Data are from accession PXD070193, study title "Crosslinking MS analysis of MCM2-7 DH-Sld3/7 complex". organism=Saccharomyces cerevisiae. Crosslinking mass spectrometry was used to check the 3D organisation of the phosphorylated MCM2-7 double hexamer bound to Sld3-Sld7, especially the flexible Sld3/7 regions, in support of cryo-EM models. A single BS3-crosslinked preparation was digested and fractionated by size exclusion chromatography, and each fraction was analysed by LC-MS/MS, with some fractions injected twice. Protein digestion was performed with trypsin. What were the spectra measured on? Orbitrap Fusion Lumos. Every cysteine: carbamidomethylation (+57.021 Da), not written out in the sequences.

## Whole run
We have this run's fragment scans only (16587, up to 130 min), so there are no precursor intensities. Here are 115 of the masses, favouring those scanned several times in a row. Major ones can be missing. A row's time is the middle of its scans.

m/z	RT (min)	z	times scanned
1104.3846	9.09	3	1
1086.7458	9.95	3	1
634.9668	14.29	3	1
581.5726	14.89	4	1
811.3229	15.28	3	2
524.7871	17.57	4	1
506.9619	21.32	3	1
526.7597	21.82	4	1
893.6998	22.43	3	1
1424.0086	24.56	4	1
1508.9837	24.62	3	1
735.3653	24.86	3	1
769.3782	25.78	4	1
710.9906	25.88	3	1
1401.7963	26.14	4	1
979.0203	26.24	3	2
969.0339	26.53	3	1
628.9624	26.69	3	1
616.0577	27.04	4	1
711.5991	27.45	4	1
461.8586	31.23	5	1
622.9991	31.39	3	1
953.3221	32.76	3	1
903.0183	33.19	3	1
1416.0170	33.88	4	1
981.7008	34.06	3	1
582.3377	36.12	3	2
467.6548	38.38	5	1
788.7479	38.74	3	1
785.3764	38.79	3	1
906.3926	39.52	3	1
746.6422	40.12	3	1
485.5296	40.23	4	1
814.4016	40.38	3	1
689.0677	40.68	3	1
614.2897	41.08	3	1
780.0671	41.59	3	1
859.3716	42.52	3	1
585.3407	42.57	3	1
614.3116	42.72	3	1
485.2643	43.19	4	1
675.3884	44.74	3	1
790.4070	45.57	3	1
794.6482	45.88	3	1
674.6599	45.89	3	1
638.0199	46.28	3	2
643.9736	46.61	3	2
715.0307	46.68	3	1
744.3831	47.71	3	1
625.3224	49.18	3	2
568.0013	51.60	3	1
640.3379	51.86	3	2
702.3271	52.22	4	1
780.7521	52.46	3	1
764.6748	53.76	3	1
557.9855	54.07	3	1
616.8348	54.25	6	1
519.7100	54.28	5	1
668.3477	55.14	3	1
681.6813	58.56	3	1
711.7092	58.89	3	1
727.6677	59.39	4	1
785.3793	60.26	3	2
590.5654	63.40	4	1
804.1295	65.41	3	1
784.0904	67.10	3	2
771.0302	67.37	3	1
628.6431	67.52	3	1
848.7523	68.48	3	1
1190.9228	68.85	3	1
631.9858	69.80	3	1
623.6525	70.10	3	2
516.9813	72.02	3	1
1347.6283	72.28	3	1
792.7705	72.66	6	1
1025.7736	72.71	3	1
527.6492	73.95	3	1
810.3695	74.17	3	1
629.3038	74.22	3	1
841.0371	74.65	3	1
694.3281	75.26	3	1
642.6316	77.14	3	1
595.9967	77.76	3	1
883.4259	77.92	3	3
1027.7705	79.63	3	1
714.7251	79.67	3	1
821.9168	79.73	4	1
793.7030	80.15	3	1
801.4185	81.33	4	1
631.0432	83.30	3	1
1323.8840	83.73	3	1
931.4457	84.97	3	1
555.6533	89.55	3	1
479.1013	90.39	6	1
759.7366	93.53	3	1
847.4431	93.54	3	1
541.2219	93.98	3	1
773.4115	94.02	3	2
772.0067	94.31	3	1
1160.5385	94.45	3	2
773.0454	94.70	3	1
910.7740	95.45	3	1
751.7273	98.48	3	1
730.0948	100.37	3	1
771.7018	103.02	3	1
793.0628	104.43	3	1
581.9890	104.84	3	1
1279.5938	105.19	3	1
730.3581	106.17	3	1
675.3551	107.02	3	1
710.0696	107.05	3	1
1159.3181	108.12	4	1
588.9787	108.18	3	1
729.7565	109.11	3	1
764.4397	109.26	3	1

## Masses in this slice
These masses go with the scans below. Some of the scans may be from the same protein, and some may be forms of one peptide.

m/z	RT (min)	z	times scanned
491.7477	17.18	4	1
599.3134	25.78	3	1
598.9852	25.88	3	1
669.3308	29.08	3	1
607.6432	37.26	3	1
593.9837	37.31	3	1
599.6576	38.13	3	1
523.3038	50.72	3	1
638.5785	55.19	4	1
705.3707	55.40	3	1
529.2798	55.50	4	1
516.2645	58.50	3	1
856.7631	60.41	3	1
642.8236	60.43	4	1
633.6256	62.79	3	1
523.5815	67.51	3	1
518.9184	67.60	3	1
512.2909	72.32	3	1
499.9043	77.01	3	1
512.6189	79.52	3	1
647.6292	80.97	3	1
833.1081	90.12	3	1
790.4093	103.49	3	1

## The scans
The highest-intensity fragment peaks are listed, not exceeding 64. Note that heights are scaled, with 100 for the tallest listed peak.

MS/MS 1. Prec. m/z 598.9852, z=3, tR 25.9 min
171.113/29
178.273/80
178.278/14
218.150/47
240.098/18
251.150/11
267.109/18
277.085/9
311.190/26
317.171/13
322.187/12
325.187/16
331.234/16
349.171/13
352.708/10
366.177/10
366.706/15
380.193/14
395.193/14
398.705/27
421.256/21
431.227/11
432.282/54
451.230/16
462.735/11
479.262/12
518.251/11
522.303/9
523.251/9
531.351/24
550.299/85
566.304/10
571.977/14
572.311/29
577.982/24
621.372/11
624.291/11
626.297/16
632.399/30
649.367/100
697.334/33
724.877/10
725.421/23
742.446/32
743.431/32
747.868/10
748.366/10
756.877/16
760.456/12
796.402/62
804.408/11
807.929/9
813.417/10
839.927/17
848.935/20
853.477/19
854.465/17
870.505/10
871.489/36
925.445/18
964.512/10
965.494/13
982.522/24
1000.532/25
Identified fragments: none made
Putative peptide: no confident match

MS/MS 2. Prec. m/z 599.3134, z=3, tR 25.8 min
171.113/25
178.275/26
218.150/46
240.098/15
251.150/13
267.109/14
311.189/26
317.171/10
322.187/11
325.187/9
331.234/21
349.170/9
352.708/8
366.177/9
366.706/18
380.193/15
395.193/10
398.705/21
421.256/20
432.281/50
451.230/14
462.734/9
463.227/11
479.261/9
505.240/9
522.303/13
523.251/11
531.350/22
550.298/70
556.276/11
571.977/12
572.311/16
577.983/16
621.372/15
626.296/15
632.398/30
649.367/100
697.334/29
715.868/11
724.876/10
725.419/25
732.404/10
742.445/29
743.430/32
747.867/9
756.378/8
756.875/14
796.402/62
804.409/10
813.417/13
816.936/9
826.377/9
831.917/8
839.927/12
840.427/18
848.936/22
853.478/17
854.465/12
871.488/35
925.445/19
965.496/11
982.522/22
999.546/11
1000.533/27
Identified fragments:
y2	218.150
y3	331.234
y4	432.281
y5	531.350
y6	632.398
y7	743.430
y8	871.488
y9	1000.533
y13^2	756.875
y14^2	813.417
y15^2	848.936
b2	171.113
b4	421.256
b5	550.298
b6	649.367
b6^2	325.187
b7	796.402
b7^2	398.705
b8	925.445
b8^2	463.227
y7-H2O	725.419
y8-H2O	853.478
y8-NH3	854.465
y9-H2O	982.522
y13-CH4SO^2	724.876
y13-H2O^2	747.867
y14-H2O^2	804.409
y15-CH4SO^2	816.936
y15-H2O^2	839.927
b7-CH4SO	732.404
a5	522.303
a6	621.372
precursor-CH4SO^3	577.983
int QQ(-17.03)	240.098
int IH	251.150
int HE	267.109
int AIH	322.187
int HEV	366.177
int IHE	380.193
int AIHE	451.230
int IHEV	479.261
y15-H2O^2 iso1	840.427
Putative peptide: VAIHEVM(+15.99)EQQ(-17.03)TVTIAK
Probability: 50%
Not ruled out: VAIHEVM(+15.99)EQ(-17.03)QTVTIAK, 25%; other, 25%
Source protein: DNA replication licensing factor MCM3 (MCM3, P24279), if the peptide is right

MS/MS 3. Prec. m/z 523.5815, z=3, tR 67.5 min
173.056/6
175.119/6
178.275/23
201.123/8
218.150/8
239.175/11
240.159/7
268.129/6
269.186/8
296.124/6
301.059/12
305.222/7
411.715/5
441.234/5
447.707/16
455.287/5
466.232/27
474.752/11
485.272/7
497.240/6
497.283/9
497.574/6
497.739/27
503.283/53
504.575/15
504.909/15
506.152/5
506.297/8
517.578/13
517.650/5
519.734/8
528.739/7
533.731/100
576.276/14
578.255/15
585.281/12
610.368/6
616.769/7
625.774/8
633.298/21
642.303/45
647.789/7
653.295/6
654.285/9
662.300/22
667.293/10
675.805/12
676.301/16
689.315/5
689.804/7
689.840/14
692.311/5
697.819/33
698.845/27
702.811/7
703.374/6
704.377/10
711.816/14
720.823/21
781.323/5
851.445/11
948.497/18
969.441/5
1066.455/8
Identified fragments:
y2	218.150
y5	503.283
y10^2	528.739
y11^2	585.281
y12^2	642.303
y13^2	698.845
y13^3	466.232
y14^3	504.575
b2	173.056
b10	1066.455
y2-NH3	201.123
y5-H2O	485.272
y10-H2O^2	519.734
y11-H2O^2	576.276
y12-H2O^2	633.298
y13-H2O^2	689.840
b3-H2O	268.129
precursor-H2O^3	517.578
y14^3 iso1	504.909
Putative peptide: GDINILMVGDPSTAK, carrying a calcium ion in place of two protons (+37.947 Da) at an undetermined site
Probability: 40%
Not ruled out: other, 60%
Source protein: DNA replication licensing factor MCM3 (MCM3, P24279), if the peptide is right

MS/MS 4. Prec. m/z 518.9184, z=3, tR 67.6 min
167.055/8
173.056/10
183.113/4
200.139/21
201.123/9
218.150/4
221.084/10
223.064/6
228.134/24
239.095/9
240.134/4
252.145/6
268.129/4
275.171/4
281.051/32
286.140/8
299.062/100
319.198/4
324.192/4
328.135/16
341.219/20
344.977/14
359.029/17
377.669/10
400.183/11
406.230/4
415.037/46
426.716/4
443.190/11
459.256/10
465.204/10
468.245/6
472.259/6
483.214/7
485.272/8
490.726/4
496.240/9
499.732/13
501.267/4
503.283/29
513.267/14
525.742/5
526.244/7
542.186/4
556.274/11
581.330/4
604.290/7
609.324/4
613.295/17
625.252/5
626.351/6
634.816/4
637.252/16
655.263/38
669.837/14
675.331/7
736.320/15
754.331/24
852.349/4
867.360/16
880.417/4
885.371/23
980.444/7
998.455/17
Identified fragments: none made
Putative peptide: unknown

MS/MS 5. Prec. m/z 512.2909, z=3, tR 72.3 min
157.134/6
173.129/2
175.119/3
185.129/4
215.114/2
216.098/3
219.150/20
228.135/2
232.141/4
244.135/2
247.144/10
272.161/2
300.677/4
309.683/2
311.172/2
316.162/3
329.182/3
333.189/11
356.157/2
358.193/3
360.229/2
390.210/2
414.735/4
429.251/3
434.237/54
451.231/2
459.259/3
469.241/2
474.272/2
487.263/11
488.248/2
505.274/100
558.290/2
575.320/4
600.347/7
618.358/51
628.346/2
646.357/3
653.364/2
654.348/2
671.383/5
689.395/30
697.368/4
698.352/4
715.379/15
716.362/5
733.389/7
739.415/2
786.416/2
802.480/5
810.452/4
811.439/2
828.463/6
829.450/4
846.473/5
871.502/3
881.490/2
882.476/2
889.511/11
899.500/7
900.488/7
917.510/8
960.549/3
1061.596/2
Identified fragments:
y1	175.119
y2	232.141
y3	333.189
y4	434.237
y5	505.274
y6	618.358
y6^2	309.683
y7	689.395
y8	802.480
y9	889.511
y10	960.549
y11	1061.596
b2	247.144
b3	360.229
b4	474.272
b5	575.320
b6	646.357
b7	733.389
b8	846.473
b9	917.510
y2-NH3	215.114
y3-NH3	316.162
y5-H2O	487.263
y5-NH3	488.248
y5-H2O^2	244.135
y6-H2O	600.347
y6-H2O^2	300.677
y7-H2O	671.383
y9-H2O	871.502
b5-NH3	558.290
b6-H2O	628.346
b7-H2O	715.379
b7-NH3	716.362
b8-H2O	828.463
b8-NH3	829.450
b9-H2O	899.500
b9-NH3	900.488
a2	219.150
int LA-CO	157.134
int LA	185.129
int NT	216.098
int LN	228.135
int ASL	272.161
int LNT-H2O	311.172
int LNT	329.182
Putative peptide: FVLNTASLAIATTGR
Probability: 99%
Source protein: DNA replication licensing factor MCM3 (MCM3, P24279)

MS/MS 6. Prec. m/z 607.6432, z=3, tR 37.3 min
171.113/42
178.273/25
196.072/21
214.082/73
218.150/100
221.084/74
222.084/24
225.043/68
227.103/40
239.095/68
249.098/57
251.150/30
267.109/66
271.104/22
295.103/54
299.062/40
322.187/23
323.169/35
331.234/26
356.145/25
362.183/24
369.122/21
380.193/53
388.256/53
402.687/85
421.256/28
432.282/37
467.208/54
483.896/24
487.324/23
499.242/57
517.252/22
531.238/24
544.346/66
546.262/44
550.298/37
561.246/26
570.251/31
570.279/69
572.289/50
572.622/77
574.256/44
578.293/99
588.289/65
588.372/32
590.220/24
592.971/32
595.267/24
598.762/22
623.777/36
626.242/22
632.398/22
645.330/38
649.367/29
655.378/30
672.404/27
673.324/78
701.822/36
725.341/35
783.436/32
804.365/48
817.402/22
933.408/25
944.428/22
Identified fragments:
y2	218.150
y3	331.234
y4	432.282
y6	632.398
b2	171.113
b4	421.256
b5	574.256
b6	673.324
b7	804.365
b7^2	402.687
b8	933.408
b8^2	467.208
b9^2	531.238
b10^2	595.267
y14-NH3^2	817.402
a5	546.262
a6	645.330
int AIH	322.187
Putative peptide: VAIHEVMEQQTVTIAK with an aluminium ion in place of three protons (+23.958 Da); the site is not settled
Probability: 90%
Source protein: DNA replication licensing factor MCM3 (MCM3, P24279)

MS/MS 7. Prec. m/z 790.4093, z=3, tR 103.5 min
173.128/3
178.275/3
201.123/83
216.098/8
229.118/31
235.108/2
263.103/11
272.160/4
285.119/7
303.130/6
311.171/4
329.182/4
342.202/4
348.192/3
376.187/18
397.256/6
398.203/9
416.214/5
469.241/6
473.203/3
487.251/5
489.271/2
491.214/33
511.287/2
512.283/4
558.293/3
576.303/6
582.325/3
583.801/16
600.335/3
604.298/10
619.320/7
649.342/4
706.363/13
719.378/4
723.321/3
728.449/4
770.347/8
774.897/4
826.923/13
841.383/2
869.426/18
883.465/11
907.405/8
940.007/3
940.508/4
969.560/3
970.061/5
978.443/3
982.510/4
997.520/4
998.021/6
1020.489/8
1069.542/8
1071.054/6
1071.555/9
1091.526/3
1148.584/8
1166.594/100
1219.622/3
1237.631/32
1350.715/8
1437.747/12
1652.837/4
Identified fragments:
y3	397.256
y4	512.283
y5	649.342
y6	706.363
y7	869.426
y8	982.510
y9	1069.542
y10	1166.594
y10^2	583.801
y11	1237.631
y11^2	619.320
y12	1350.715
y13	1437.747
y13^2	719.378
y15	1652.837
y15^2	826.923
y16^2	883.465
y17^2	940.007
y18^2	997.520
y19^2	1071.054
b2	229.118
b3	376.187
b4	491.214
b5	604.298
y10-H2O	1148.584
y11-H2O	1219.622
y14-NH3^2	774.897
b4-H2O	473.203
a2	201.123
a3	348.192
a5	576.303
int SQ	216.098
int FD-CO	235.108
int FD	263.103
int SLA	272.160
int SQS-H2O	285.119
int SQS	303.130
int LSQ-H2O	311.171
int LSQ	329.182
int DIL	342.202
int LSQS	416.214
int IFDI	489.271
y17^2 iso1	940.508
y18^2 iso1	998.021
y19^2 iso1	1071.555
Putative peptide: DIFDILSQSLAPSIYGHDHIK
Probability: 99%
Source protein: DNA replication licensing factor MCM3 (MCM3, P24279)

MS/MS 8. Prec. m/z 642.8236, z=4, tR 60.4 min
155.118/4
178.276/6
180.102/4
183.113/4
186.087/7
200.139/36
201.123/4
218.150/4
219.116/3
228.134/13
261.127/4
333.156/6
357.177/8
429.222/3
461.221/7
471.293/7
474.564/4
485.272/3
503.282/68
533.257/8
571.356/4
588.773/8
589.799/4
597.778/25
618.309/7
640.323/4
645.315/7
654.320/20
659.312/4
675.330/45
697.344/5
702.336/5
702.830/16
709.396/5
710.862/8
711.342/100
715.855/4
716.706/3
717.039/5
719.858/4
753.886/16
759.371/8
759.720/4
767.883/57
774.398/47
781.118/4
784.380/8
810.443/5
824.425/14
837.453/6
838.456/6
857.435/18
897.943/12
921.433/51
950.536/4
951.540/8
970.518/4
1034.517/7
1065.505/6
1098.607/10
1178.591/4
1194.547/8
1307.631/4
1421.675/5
Identified fragments:
y2	218.150
y5	503.282
y6	618.309
y7	675.330
y8	774.398
y9	921.433
y9^2	461.221
y10	1034.517
b2	228.134
b3	357.177
b11	1194.547
b11^2	597.778
b12	1307.631
b12^2	654.320
b13	1421.675
b13^2	711.342
b13^3	474.564
b14^2	767.883
b15^2	824.425
b16^2	897.943
b22^3	784.380
y2-NH3	201.123
y5-H2O	485.272
y9-CH4SO	857.435
y9-CH4SO^2	429.222
y10-CH4SO	970.518
b11-H2O^2	588.773
b12-H2O^2	645.315
b13-H2O^2	702.336
b13-NH3^2	702.830
b14-NH3^2	759.371
a2	200.139
int LM(+15.99)	261.127
Putative peptide: NLEN(+0.98)GSHLRGDINILM(+15.99)VGDPSTAK
Probability: 85%
Not ruled out: other, 15%
Source protein: DNA replication licensing factor MCM3 (MCM3, P24279)

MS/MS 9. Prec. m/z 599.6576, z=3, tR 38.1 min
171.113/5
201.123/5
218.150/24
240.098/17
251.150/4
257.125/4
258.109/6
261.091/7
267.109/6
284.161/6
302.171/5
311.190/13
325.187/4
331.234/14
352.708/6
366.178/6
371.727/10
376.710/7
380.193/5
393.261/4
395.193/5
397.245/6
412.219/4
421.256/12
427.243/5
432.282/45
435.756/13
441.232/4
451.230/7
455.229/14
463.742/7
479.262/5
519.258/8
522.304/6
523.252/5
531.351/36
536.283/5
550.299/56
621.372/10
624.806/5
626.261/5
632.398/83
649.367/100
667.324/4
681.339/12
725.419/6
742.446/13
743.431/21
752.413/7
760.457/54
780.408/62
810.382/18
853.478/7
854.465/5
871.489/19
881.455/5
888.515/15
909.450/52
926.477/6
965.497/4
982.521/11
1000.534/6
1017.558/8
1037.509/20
Relative to scan 6, this peptide measures about 23.96 Da lighter. Shared peaks include scan 6's b2, b4, y2, y3, y4 and y6. Moved by the same mass, divided by the ion's charge: scan 6's b5 to 550.299, b6 to 649.367, b7 to 780.408, b8 to 909.450, b8^2 to 455.229.
Identified fragments:
y2	218.150
y3	331.234
y4	432.282
y5	531.351
y6	632.398
y7	760.457
y8	888.515
y9	1017.558
b2	171.113
b4	421.256
b5	550.299
b6	649.367
b6^2	325.187
b7	780.408
b8	909.450
b8^2	455.229
b9	1037.509
b9^2	519.258
y2-NH3	201.123
y7-H2O	742.446
y7-NH3	743.431
y7-H2O^2	371.727
y8-NH3	871.489
y8-H2O^2	435.756
y9-NH3	1000.534
b11-H2O^2	624.806
a4	393.261
a5	522.304
a6	621.372
a7	752.413
a8	881.455
int EQ-H2O	240.098
int IH	251.150
int QQ	257.125
int EQ	258.109
int ME	261.091
int HE	267.109
int TVT-H2O	284.161
int TVT	302.171
int HEV	366.178
int IHE	380.193
int AIHE	451.230
int IHEV	479.262
Putative peptide: VAIHEVMEQQTVTIAK
Probability: 99%
Source protein: DNA replication licensing factor MCM3 (MCM3, P24279)

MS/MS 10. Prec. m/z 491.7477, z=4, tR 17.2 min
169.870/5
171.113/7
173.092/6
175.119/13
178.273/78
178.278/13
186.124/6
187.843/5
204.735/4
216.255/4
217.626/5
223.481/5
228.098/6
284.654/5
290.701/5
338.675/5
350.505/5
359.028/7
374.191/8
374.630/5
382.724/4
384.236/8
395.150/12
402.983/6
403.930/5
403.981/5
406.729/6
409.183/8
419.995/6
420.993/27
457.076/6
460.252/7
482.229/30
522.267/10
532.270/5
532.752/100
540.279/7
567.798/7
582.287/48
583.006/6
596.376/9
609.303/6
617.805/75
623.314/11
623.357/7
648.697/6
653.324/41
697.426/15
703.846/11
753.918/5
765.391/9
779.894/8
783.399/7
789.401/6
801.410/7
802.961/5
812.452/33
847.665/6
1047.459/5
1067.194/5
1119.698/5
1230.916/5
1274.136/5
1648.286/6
Identified fragments:
y1	175.119
y6^2	374.191
y8^2	482.229
y9^2	532.752
y10^2	582.287
y11^2	617.805
y12^2	653.324
y13^2	703.846
b10	801.410
y15-H2O^2	779.894
b7-H2O	540.279
b10-H2O	783.399
int GL	171.113
int TA	173.092
Putative peptide: GSSGVGLTAAVTTDRETGER
Probability: 90%
Source protein: DNA replication licensing factor MCM3 (MCM3, P24279)

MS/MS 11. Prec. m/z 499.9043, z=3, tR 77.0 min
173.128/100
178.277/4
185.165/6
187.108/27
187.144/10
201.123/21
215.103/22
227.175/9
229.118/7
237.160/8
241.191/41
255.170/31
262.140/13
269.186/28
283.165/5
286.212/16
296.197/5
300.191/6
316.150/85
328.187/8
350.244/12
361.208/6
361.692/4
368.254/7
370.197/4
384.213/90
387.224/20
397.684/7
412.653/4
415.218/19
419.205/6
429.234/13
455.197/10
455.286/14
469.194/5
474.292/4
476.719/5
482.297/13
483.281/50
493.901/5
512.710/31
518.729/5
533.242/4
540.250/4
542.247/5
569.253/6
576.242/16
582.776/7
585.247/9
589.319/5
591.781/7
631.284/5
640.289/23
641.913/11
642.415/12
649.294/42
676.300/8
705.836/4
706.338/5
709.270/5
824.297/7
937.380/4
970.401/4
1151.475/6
Identified fragments:
y2	262.140
y3	361.208
y4	474.292
y5	589.319
y8	970.401
y9^2	542.247
y10^2	591.781
y11^2	649.294
y12^2	705.836
b2	201.123
b3	316.150
b4	415.218
y9-H2O^2	533.242
y10-H2O^2	582.776
y11-H2O^2	640.289
a2	173.128
a4	387.224
precursor-H2O^3	493.901
int IDV	328.187
y12^2 iso1	706.338
Putative peptide: SIDVILDDDLVDK with a calcium ion in place of two protons (+37.947 Da); the site is not settled
Probability: 90%
Source protein: DNA replication licensing factor MCM3 (MCM3, P24279)

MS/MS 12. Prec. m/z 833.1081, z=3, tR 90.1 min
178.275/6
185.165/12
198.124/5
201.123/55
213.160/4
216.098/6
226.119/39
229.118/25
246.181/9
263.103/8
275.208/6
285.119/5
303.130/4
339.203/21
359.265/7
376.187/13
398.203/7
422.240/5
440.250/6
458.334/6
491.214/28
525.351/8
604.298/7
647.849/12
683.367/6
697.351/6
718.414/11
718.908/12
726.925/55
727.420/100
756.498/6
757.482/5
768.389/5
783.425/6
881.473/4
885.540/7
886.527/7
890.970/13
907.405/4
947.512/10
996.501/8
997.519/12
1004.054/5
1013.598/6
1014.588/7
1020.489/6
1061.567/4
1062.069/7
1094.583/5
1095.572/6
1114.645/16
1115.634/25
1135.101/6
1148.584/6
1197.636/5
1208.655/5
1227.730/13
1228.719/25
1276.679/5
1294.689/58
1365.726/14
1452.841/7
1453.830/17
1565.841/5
Compared with scan 7, the neutral mass is about 128.10 Da heavier. The peaks in common include scan 7's b2, b3, b4 and b5. Moved by the same mass, divided by the ion's charge: scan 7's y3 to 525.351 (y4 here), y7 to 997.519 (y8 here), y9 to 1197.636 (y10 here), y10 to 1294.689 (y11 here), y10^2 to 647.849 (y11^2 here).
Identified fragments:
y2	275.208
y4	525.351
y8	997.519
y10	1197.636
y11	1294.689
y11^2	647.849
y12	1365.726
y12^2	683.367
y14	1565.841
y14^2	783.425
y16^2	890.970
y17^2	947.512
y18^2	1004.054
y19^2	1061.567
y20^2	1135.101
b2	229.118
b3	376.187
b4	491.214
b5	604.298
y11-H2O	1276.679
a2	201.123
int SQS-H2O	285.119
int SQS	303.130
y19^2 iso1	1062.069
Putative peptide: DIFDILSQSLAPSIYGHDHIKK
Probability: 99%
Source protein: DNA replication licensing factor MCM3 (MCM3, P24279)

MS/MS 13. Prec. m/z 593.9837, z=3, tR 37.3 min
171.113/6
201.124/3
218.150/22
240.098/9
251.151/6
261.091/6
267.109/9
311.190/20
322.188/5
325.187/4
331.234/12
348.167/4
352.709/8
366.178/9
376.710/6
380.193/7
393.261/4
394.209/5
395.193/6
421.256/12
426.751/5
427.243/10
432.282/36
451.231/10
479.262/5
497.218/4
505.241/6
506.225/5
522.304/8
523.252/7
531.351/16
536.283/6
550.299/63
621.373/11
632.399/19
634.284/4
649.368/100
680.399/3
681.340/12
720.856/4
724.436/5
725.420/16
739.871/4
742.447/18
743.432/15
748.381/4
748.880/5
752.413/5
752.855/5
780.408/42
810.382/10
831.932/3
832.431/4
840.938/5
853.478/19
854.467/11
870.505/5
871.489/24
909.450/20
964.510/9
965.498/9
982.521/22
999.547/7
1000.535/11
Against scan 9, the neutral mass is about 17.02 Da lighter. The peaks in common include scan 9's b6^2, b7, b8, y2, y3, y4, y5 and y6. Shifted by that mass: scan 9's y7 to 743.432, y8 to 871.489, y9 to 1000.535.
Identified fragments:
y2	218.150
y3	331.234
y4	432.282
y5	531.351
y6	632.399
y7	743.432
y8	871.489
y9	1000.535
y13^2	748.880
y15^2	840.938
b2	171.113
b4	421.256
b5	550.299
b6	649.368
b6^2	325.187
b7	780.408
b8	909.450
y2-NH3	201.124
y7-H2O	725.420
y8-H2O	853.478
y8-NH3	854.467
y8-H2O^2	427.243
y9-H2O	982.521
y13-H2O^2	739.871
y15-H2O^2	831.932
a4	393.261
a5	522.304
a6	621.373
a7	752.413
int QQ(-17.03)	240.098
int IH	251.151
int ME	261.091
int HE	267.109
int AIH	322.188
int HEV-H2O	348.167
int HEV	366.178
int IHE	380.193
int AIHE	451.231
int IHEV	479.262
int HEVM	497.218
y15-H2O^2 iso1	832.431
Putative peptide: VAIHEVMEQQ(-17.03)TVTIAK
Probability: 55%
Not ruled out: VAIHEVMEQ(-17.03)QTVTIAK, 20%; other, 25%
Source protein: DNA replication licensing factor MCM3 (MCM3, P24279), if the peptide is right

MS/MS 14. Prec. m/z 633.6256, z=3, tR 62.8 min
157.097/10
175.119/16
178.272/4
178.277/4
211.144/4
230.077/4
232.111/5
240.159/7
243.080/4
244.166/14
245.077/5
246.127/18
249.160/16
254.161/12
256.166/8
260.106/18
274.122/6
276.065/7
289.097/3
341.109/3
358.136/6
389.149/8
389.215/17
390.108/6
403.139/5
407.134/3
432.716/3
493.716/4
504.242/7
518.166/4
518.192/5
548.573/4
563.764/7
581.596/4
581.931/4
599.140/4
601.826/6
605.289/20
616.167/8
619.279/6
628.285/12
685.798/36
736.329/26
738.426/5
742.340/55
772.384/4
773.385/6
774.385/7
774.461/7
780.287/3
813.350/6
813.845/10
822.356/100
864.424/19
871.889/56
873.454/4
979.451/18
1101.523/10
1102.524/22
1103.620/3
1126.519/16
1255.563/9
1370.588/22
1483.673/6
Identified fragments:
y1	175.119
y3	389.215
y4	504.242
y5	605.289
y6	736.329
y7	864.424
y7^2	432.716
y8	979.451
y9	1126.519
y9^2	563.764
y10	1255.563
y10^2	628.285
y11	1370.588
y11^2	685.798
y12	1483.673
y12^2	742.340
y13^2	822.356
y13^3	548.573
y14^2	871.889
y14^3	581.596
b2	157.097
b3	256.166
y10-H2O^2	619.279
y13-H2O^2	813.350
y13-NH3^2	813.845
int VC-CO	232.111
int DE	245.077
int CI-CO	246.127
int VC	260.106
int CI	274.122
int CID	389.149
int CIDE	518.192
y14^3 iso1	581.931
Putative peptide: GVVCIDEFDKMTDVDR
Probability: 99%
Source protein: DNA replication licensing factor MCM3 (MCM3, P24279)

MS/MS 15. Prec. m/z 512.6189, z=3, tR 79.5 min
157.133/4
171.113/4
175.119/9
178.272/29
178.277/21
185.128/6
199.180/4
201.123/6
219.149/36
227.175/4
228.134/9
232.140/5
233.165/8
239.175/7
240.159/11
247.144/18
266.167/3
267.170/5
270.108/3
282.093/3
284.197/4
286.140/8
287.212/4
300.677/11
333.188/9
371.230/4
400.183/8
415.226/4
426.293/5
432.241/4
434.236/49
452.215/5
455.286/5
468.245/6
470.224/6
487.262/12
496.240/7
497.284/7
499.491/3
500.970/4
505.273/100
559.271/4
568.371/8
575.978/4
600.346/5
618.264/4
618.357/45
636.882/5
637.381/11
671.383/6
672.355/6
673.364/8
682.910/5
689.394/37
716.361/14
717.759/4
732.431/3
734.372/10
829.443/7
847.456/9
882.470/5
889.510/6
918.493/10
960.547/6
Relative to scan 5, this peptide measures about 0.98 Da heavier. Recurring here: scan 5's y2, y3, y4, y5, y6, y7, y9 and y10. Moved by the same mass: scan 5's b7 to 734.372, b8 to 847.456, b9 to 918.493.
Identified fragments:
y1	175.119
y2	232.140
y3	333.188
y4	434.236
y5	505.273
y6	618.357
y7	689.394
y9	889.510
y10	960.547
b2	247.144
b7	734.372
b8	847.456
b9	918.493
y5-H2O	487.262
y6-H2O	600.346
y6-H2O^2	300.677
y7-H2O	671.383
b5-NH3	559.271
b7-H2O	716.361
b8-H2O	829.443
a2	219.149
int LA-CO	157.133
int LA	185.128
int SL	201.123
Putative peptide: FVLN(+0.98)TASLAIATTGR
Probability: 95%
Source protein: DNA replication licensing factor MCM3 (MCM3, P24279)

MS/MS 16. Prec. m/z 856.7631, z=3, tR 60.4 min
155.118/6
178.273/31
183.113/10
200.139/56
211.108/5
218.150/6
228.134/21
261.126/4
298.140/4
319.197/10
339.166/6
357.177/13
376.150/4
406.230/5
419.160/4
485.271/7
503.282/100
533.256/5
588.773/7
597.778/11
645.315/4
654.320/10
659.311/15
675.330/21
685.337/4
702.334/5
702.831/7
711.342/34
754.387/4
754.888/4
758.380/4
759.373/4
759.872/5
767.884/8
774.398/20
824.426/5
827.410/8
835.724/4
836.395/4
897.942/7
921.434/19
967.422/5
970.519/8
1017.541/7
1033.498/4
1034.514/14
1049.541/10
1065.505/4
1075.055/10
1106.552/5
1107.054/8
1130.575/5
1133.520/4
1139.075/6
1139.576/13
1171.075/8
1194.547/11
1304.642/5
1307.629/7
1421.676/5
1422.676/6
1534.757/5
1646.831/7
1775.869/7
The same neutral mass as scan 8, at another charge and at about the same time. Recurring here: scan 8's b15^2, b16^2, y2, y5, y7, y8, y9 and y10.
Identified fragments:
y2	218.150
y3	319.197
y4	406.230
y5	503.282
y7	675.330
y8	774.398
y9	921.434
y10	1034.514
y21^2	1106.552
y22^2	1171.075
b2	228.134
b3	357.177
b11	1194.547
b11^2	597.778
b12	1307.629
b12^2	654.320
b13	1421.676
b13^2	711.342
b14	1534.757
b14^2	767.884
b15^2	824.426
b16^2	897.942
b19^2	1033.498
y5-H2O	485.271
y10-CH4SO	970.519
y11-NH3	1130.575
y22-CH4SO^2	1139.075
b2-NH3	211.108
b3-H2O	339.166
b11-H2O^2	588.773
b12-H2O^2	645.315
b13-H2O^2	702.334
b13-NH3^2	702.831
b14-NH3^2	759.373
a2	200.139
int LM(+15.99)	261.126
int M(+15.99)VGD	419.160
b14-NH3^2 iso1	759.872
y21^2 iso1	1107.054
y22-CH4SO^2 iso1	1139.576
b13 iso1	1422.676
Putative peptide: NLEN(+0.98)GSHLRGDINILM(+15.99)VGDPSTAK
Probability: 85%
Not ruled out: other, 15%
Source protein: DNA replication licensing factor MCM3 (MCM3, P24279)

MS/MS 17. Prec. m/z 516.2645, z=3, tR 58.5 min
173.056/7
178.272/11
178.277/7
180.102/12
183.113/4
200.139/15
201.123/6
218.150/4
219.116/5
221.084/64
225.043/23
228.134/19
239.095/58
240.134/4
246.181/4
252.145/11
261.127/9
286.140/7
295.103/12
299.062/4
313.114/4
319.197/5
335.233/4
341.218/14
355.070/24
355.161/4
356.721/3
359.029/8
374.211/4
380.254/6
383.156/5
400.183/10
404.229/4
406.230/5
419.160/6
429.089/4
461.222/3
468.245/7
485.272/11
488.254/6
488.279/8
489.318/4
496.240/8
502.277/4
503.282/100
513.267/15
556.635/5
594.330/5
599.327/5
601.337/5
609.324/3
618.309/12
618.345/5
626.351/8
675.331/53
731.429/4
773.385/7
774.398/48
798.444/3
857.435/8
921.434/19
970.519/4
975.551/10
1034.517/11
Against scan 8, the neutral mass is about 1021.49 Da lighter. Recurring here: that scan's y2, y5, y6, y7, y8, y9, y9^2 and y10. Shifted by that mass: that scan's b11 to 173.056 (b2 here), b12 to 286.140 (b3 here), b13 to 400.183 (b4 here).
Identified fragments:
y2	218.150
y3	319.197
y4	406.230
y5	503.282
y5^2	252.145
y6	618.309
y7	675.331
y8	774.398
y9	921.434
y9^2	461.222
y10	1034.517
b2	173.056
b3	286.140
b4	400.183
b5	513.267
b6	626.351
b7	773.385
y2-H2O	200.139
y2-NH3	201.123
y5-H2O	485.272
y9-CH4SO	857.435
y10-CH4SO	970.519
b4-NH3	383.156
b5-NH3	496.240
b6-NH3	609.324
int IN	228.134
int LM(+15.99)	261.127
int INI	341.218
int ILM(+15.99)	374.211
int M(+15.99)VGD	419.160
int NILM(+15.99)	488.254
Putative peptide: GDINILM(+15.99)VGDPSTAK
Probability: 99%
Source protein: DNA replication licensing factor MCM3 (MCM3, P24279)

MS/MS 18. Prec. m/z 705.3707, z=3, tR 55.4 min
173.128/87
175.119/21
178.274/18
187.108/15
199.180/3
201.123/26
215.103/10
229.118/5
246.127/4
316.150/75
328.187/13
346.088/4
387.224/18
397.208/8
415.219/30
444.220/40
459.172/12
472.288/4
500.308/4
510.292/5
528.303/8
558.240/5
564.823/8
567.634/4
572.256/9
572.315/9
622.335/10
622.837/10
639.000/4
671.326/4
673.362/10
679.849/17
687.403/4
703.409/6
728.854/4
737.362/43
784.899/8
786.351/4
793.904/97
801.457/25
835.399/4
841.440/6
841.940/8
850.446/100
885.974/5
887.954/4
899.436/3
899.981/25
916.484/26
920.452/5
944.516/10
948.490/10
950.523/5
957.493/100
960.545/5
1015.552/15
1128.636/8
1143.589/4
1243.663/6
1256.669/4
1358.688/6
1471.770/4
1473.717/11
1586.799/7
Against scan 11, the neutral mass is about 616.40 Da heavier. Recurring here: that scan's b2, b3 and b4. Shifted by that mass, divided by the ion's charge: that scan's y8 to 1586.799 (y14 here), y9^2 to 850.446 (y15^2 here), y10^2 to 899.981 (y16^2 here), y11^2 to 957.493 (y17^2 here).
Identified fragments:
y1	175.119
y4	444.220
y5	572.315
y6	673.362
y7	801.457
y8	916.484
y9	1015.552
y10	1128.636
y10^2	564.823
y11	1243.663
y11^2	622.335
y12	1358.688
y12^2	679.849
y13	1473.717
y13^2	737.362
y14	1586.799
y14^2	793.904
y15^2	850.446
y16^2	899.981
y17^2	957.493
b2	201.123
b3	316.150
b4	415.219
b5	528.303
y13-NH3^2	728.854
y14-H2O^2	784.899
y15-H2O^2	841.440
y15-NH3^2	841.940
y17-H2O^2	948.490
b4-H2O	397.208
b5-H2O	510.292
a2	173.128
a4	387.224
a5	500.308
int DV-CO	187.108
int DV	215.103
int ID	229.118
int IDV	328.187
int DDD	346.088
int LDDD	459.172
y11^2 iso1	622.837
Putative peptide: SIDVILDDDLVDKTKPGDR
Probability: 99%
Source protein: DNA replication licensing factor MCM3 (MCM3, P24279)

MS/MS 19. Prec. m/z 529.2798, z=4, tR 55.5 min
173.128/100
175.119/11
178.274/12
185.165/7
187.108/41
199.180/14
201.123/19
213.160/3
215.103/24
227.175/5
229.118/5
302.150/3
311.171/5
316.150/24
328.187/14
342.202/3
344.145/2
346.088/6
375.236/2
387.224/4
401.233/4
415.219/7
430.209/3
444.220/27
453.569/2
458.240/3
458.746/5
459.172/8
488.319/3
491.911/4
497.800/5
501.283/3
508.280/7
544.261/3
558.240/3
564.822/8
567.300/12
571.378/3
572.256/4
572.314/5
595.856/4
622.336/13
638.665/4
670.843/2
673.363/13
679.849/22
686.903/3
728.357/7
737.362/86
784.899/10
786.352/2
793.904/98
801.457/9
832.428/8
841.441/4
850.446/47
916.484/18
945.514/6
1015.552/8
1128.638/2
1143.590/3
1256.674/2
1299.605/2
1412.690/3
The same neutral mass as scan 18, at another charge and at about the same time. The peaks in common include that scan's y9, y10, y10^2, y11^2, y12^2, y13^2, y14^2 and y15^2.
Identified fragments:
y1	175.119
y4	444.220
y5	572.314
y6	673.363
y7	801.457
y7^2	401.233
y8	916.484
y8^2	458.746
y9	1015.552
y9^2	508.280
y10	1128.638
y10^2	564.822
y11^2	622.336
y12^2	679.849
y12^3	453.569
y13^2	737.362
y13^3	491.911
y14^2	793.904
y15^2	850.446
y15^3	567.300
y17^3	638.665
b2	201.123
b3	316.150
b4	415.219
y12-H2O^2	670.843
y13-H2O^2	728.357
y14-H2O^2	784.899
y15-H2O^2	841.441
a2	173.128
a4	387.224
int VI-CO	185.165
int DV-CO	187.108
int IL-CO	199.180
int VI	213.160
int DV	215.103
int IL	227.175
int ID	229.118
int IDV	328.187
int ILD	342.202
int LDD	344.145
int DDD	346.088
int LDDD	459.172
Putative peptide: SIDVILDDDLVDKTKPGDR
Probability: 99%
Source protein: DNA replication licensing factor MCM3 (MCM3, P24279)

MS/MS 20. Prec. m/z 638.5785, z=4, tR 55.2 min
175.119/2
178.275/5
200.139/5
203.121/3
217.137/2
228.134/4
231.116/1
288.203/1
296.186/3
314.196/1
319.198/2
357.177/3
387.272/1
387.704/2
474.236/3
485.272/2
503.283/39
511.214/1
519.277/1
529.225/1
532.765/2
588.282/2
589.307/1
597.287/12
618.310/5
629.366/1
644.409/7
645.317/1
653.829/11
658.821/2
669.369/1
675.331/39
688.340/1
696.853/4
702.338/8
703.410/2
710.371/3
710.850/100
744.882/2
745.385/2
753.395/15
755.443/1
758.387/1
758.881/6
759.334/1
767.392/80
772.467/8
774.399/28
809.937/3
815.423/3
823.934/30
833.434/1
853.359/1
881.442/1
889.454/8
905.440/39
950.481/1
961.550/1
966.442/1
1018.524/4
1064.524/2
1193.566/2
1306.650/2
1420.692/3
Against scan 8, this peptide measures about 16.98 Da lighter. Shared peaks include that scan's b2, b3, y5, y6, y7 and y8. Moved by the same mass, divided by the ion's charge: that scan's b16^2 to 889.454.
Identified fragments:
y3	319.198
y5	503.283
y6	618.310
y7	675.331
y8	774.399
y8^2	387.704
y9	905.440
y10	1018.524
b2	228.134
b3	357.177
b11	1193.566
b11^2	597.287
b12	1306.650
b12^2	653.829
b13	1420.692
b13^2	710.850
b13^3	474.236
b14^2	767.392
b15^2	823.934
b16^2	889.454
y5-H2O	485.272
b5-NH3	511.214
b11-H2O^2	588.282
b12-NH3^2	645.317
b13-NH3^2	702.338
b14-H2O^2	758.387
b14-NH3^2	758.881
b15-NH3^2	815.423
a2	200.139
int MV-CO	203.121
int MV	231.116
Putative peptide: NLENGSHLRGDINILMVGDPSTAK
Probability: 99%
Source protein: DNA replication licensing factor MCM3 (MCM3, P24279)

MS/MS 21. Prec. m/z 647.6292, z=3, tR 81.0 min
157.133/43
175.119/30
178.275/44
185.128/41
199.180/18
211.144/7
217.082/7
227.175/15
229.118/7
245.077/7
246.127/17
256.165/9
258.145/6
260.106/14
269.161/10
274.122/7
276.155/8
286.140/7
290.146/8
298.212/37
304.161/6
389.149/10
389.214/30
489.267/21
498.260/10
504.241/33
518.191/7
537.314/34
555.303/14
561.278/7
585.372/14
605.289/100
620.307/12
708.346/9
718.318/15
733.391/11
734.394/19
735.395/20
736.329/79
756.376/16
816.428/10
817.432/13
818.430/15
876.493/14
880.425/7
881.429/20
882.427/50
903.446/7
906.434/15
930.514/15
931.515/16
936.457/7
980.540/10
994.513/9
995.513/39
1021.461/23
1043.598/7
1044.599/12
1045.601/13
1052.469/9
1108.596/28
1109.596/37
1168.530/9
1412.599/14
Compared with scan 14, this peptide measures about 42.01 Da heavier. The peaks in common include scan 14's b3, y1, y3, y4, y5 and y6. Moved by the same mass: scan 14's y7 to 906.434, y8 to 1021.461, y9 to 1168.530, y11 to 1412.599.
Identified fragments:
y1	175.119
y2	290.146
y3	389.214
y4	504.241
y5	605.289
y6	736.329
y7	906.434
y8	1021.461
y9	1168.530
y11	1412.599
b3	256.165
y6-H2O	718.318
int CID	389.149
int CIDE	518.191
Putative peptide: GVVCIDEFDK(+42.01)MTDVDR
Probability: 90%
Source protein: DNA replication licensing factor MCM3 (MCM3, P24279)

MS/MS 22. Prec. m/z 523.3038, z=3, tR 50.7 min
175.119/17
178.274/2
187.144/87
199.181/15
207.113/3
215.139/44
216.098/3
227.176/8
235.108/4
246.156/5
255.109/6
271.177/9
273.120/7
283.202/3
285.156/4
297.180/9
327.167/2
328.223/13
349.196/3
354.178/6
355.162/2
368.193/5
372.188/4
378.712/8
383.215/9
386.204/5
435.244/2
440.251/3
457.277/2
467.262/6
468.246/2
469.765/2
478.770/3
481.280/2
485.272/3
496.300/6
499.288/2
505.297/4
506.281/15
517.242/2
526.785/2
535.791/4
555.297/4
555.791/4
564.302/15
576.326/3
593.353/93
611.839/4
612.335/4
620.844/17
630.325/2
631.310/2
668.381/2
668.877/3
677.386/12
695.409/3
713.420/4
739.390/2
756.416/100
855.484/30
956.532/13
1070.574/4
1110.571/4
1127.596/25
Identified fragments:
y1	175.119
y2	246.156
y3	383.215
y4	496.300
y5	593.353
y5^2	297.180
y6	756.416
y6^2	378.712
y7	855.484
y8	956.532
y8^2	478.770
y9	1070.574
y9^2	535.791
y10	1127.596
y10^2	564.302
y11^2	620.844
y12^2	677.386
b2	215.139
b3	328.223
b7	713.420
y5-NH3	576.326
y6-NH3	739.390
y8-H2O^2	469.765
y9-H2O^2	526.785
y10-NH3	1110.571
y10-H2O^2	555.297
y10-NH3^2	555.791
y11-H2O^2	611.839
y11-NH3^2	612.335
y12-H2O^2	668.381
y12-NH3^2	668.877
b7-H2O	695.409
a2	187.144
int LI-CO	199.181
int NT	216.098
int LI	227.176
int GNT-H2O	255.109
int GNT	273.120
int LGN	285.156
int GNTV	372.188
int LGNT	386.204
Putative peptide: TLILGNTVYPLHAR
Probability: 99%
Source protein: DNA replication licensing factor MCM3 (MCM3, P24279)

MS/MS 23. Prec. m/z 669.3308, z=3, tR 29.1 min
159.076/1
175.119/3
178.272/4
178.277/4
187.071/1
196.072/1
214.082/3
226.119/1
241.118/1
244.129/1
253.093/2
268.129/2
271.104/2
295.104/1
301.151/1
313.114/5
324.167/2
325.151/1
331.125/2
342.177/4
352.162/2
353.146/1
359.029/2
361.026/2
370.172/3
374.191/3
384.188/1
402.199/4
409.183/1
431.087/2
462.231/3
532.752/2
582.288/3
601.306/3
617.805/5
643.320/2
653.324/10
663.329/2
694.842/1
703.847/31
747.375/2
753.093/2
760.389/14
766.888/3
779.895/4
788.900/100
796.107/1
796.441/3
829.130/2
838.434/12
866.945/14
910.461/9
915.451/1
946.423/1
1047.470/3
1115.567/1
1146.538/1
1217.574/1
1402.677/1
Relative to scan 10, the neutral mass is about 42.01 Da heavier. Shared peaks include that scan's y1, y6^2, y9^2, y10^2, y11^2, y12^2 and y13^2.
Identified fragments:
y1	175.119
y4	462.231
y6	747.375
y6^2	374.191
y9^2	532.752
y10^2	582.288
y11^2	617.805
y12^2	653.324
y13^2	703.847
y14^2	760.389
y15^2	788.900
y16^2	838.434
y17^2	866.945
y18^2	910.461
b2	187.071
b4	331.125
y8-NH3	946.423
y9-NH3	1047.470
y10-NH3	1146.538
y11-NH3	1217.574
y13-H2O^2	694.842
y15-H2O^2	779.895
b4-H2O	313.114
a2	159.076
precursor-H2O^3	663.329
int SGV-H2O	226.119
int SGV	244.129
int SGVG	301.151
Putative peptide: (+42.01)-GSSGVGLTAAVTTDRETGER
Probability: 85%
Not ruled out: other, 15%
Source protein: DNA replication licensing factor MCM3 (MCM3, P24279)

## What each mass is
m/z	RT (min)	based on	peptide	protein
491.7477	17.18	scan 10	GSSGVGLTAAVTTDRETGER	MCM3
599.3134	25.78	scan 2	VAIHEVM(+15.99)EQQ(-17.03)TVTIAK (uncertain)	MCM3, if the peptide is right
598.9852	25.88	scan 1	no label	-
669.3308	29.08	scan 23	(+42.01)-GSSGVGLTAAVTTDRETGER	MCM3
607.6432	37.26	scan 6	VAIHEVMEQQTVTIAK with an aluminium ion in place of three protons (+23.958 Da) (unlocalised)	MCM3
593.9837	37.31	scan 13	VAIHEVMEQQ(-17.03)TVTIAK (uncertain)	MCM3, if the peptide is right
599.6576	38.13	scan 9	VAIHEVMEQQTVTIAK	MCM3
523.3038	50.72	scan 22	TLILGNTVYPLHAR	MCM3
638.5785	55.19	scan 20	NLENGSHLRGDINILMVGDPSTAK	MCM3
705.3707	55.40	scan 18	SIDVILDDDLVDKTKPGDR	MCM3
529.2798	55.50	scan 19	SIDVILDDDLVDKTKPGDR	MCM3
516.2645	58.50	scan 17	GDINILM(+15.99)VGDPSTAK	MCM3
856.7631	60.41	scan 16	NLEN(+0.98)GSHLRGDINILM(+15.99)VGDPSTAK	MCM3
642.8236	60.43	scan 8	NLEN(+0.98)GSHLRGDINILM(+15.99)VGDPSTAK	MCM3
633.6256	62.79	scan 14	GVVCIDEFDKMTDVDR	MCM3
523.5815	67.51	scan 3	GDINILMVGDPSTAK, carrying a calcium ion in place of two protons (+37.947 Da) at an undetermined site (only a guess)	MCM3, if the peptide is right
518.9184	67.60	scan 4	no label	-
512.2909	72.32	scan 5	FVLNTASLAIATTGR	MCM3
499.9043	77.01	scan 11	SIDVILDDDLVDK + a calcium ion in place of two protons (+37.947 Da) (site open)	MCM3
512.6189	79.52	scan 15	FVLN(+0.98)TASLAIATTGR	MCM3
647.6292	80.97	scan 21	GVVCIDEFDK(+42.01)MTDVDR	MCM3
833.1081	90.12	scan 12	DIFDILSQSLAPSIYGHDHIKK	MCM3
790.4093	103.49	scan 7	DIFDILSQSLAPSIYGHDHIK	MCM3

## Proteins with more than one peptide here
- Scans 5, 6, 7, 8, 9, 10, 11, 12, 14, 15, 16, 17, 18, 19, 20, 21, 22 and 23: 11 peptides of DNA replication licensing factor MCM3 (MCM3, P24279). These scans cover residues 273-291, 319-332, 358-379, 392-415, 421-455 and 468-499 of its 971 residues. Scans 2, 3 and 13 may belong here too.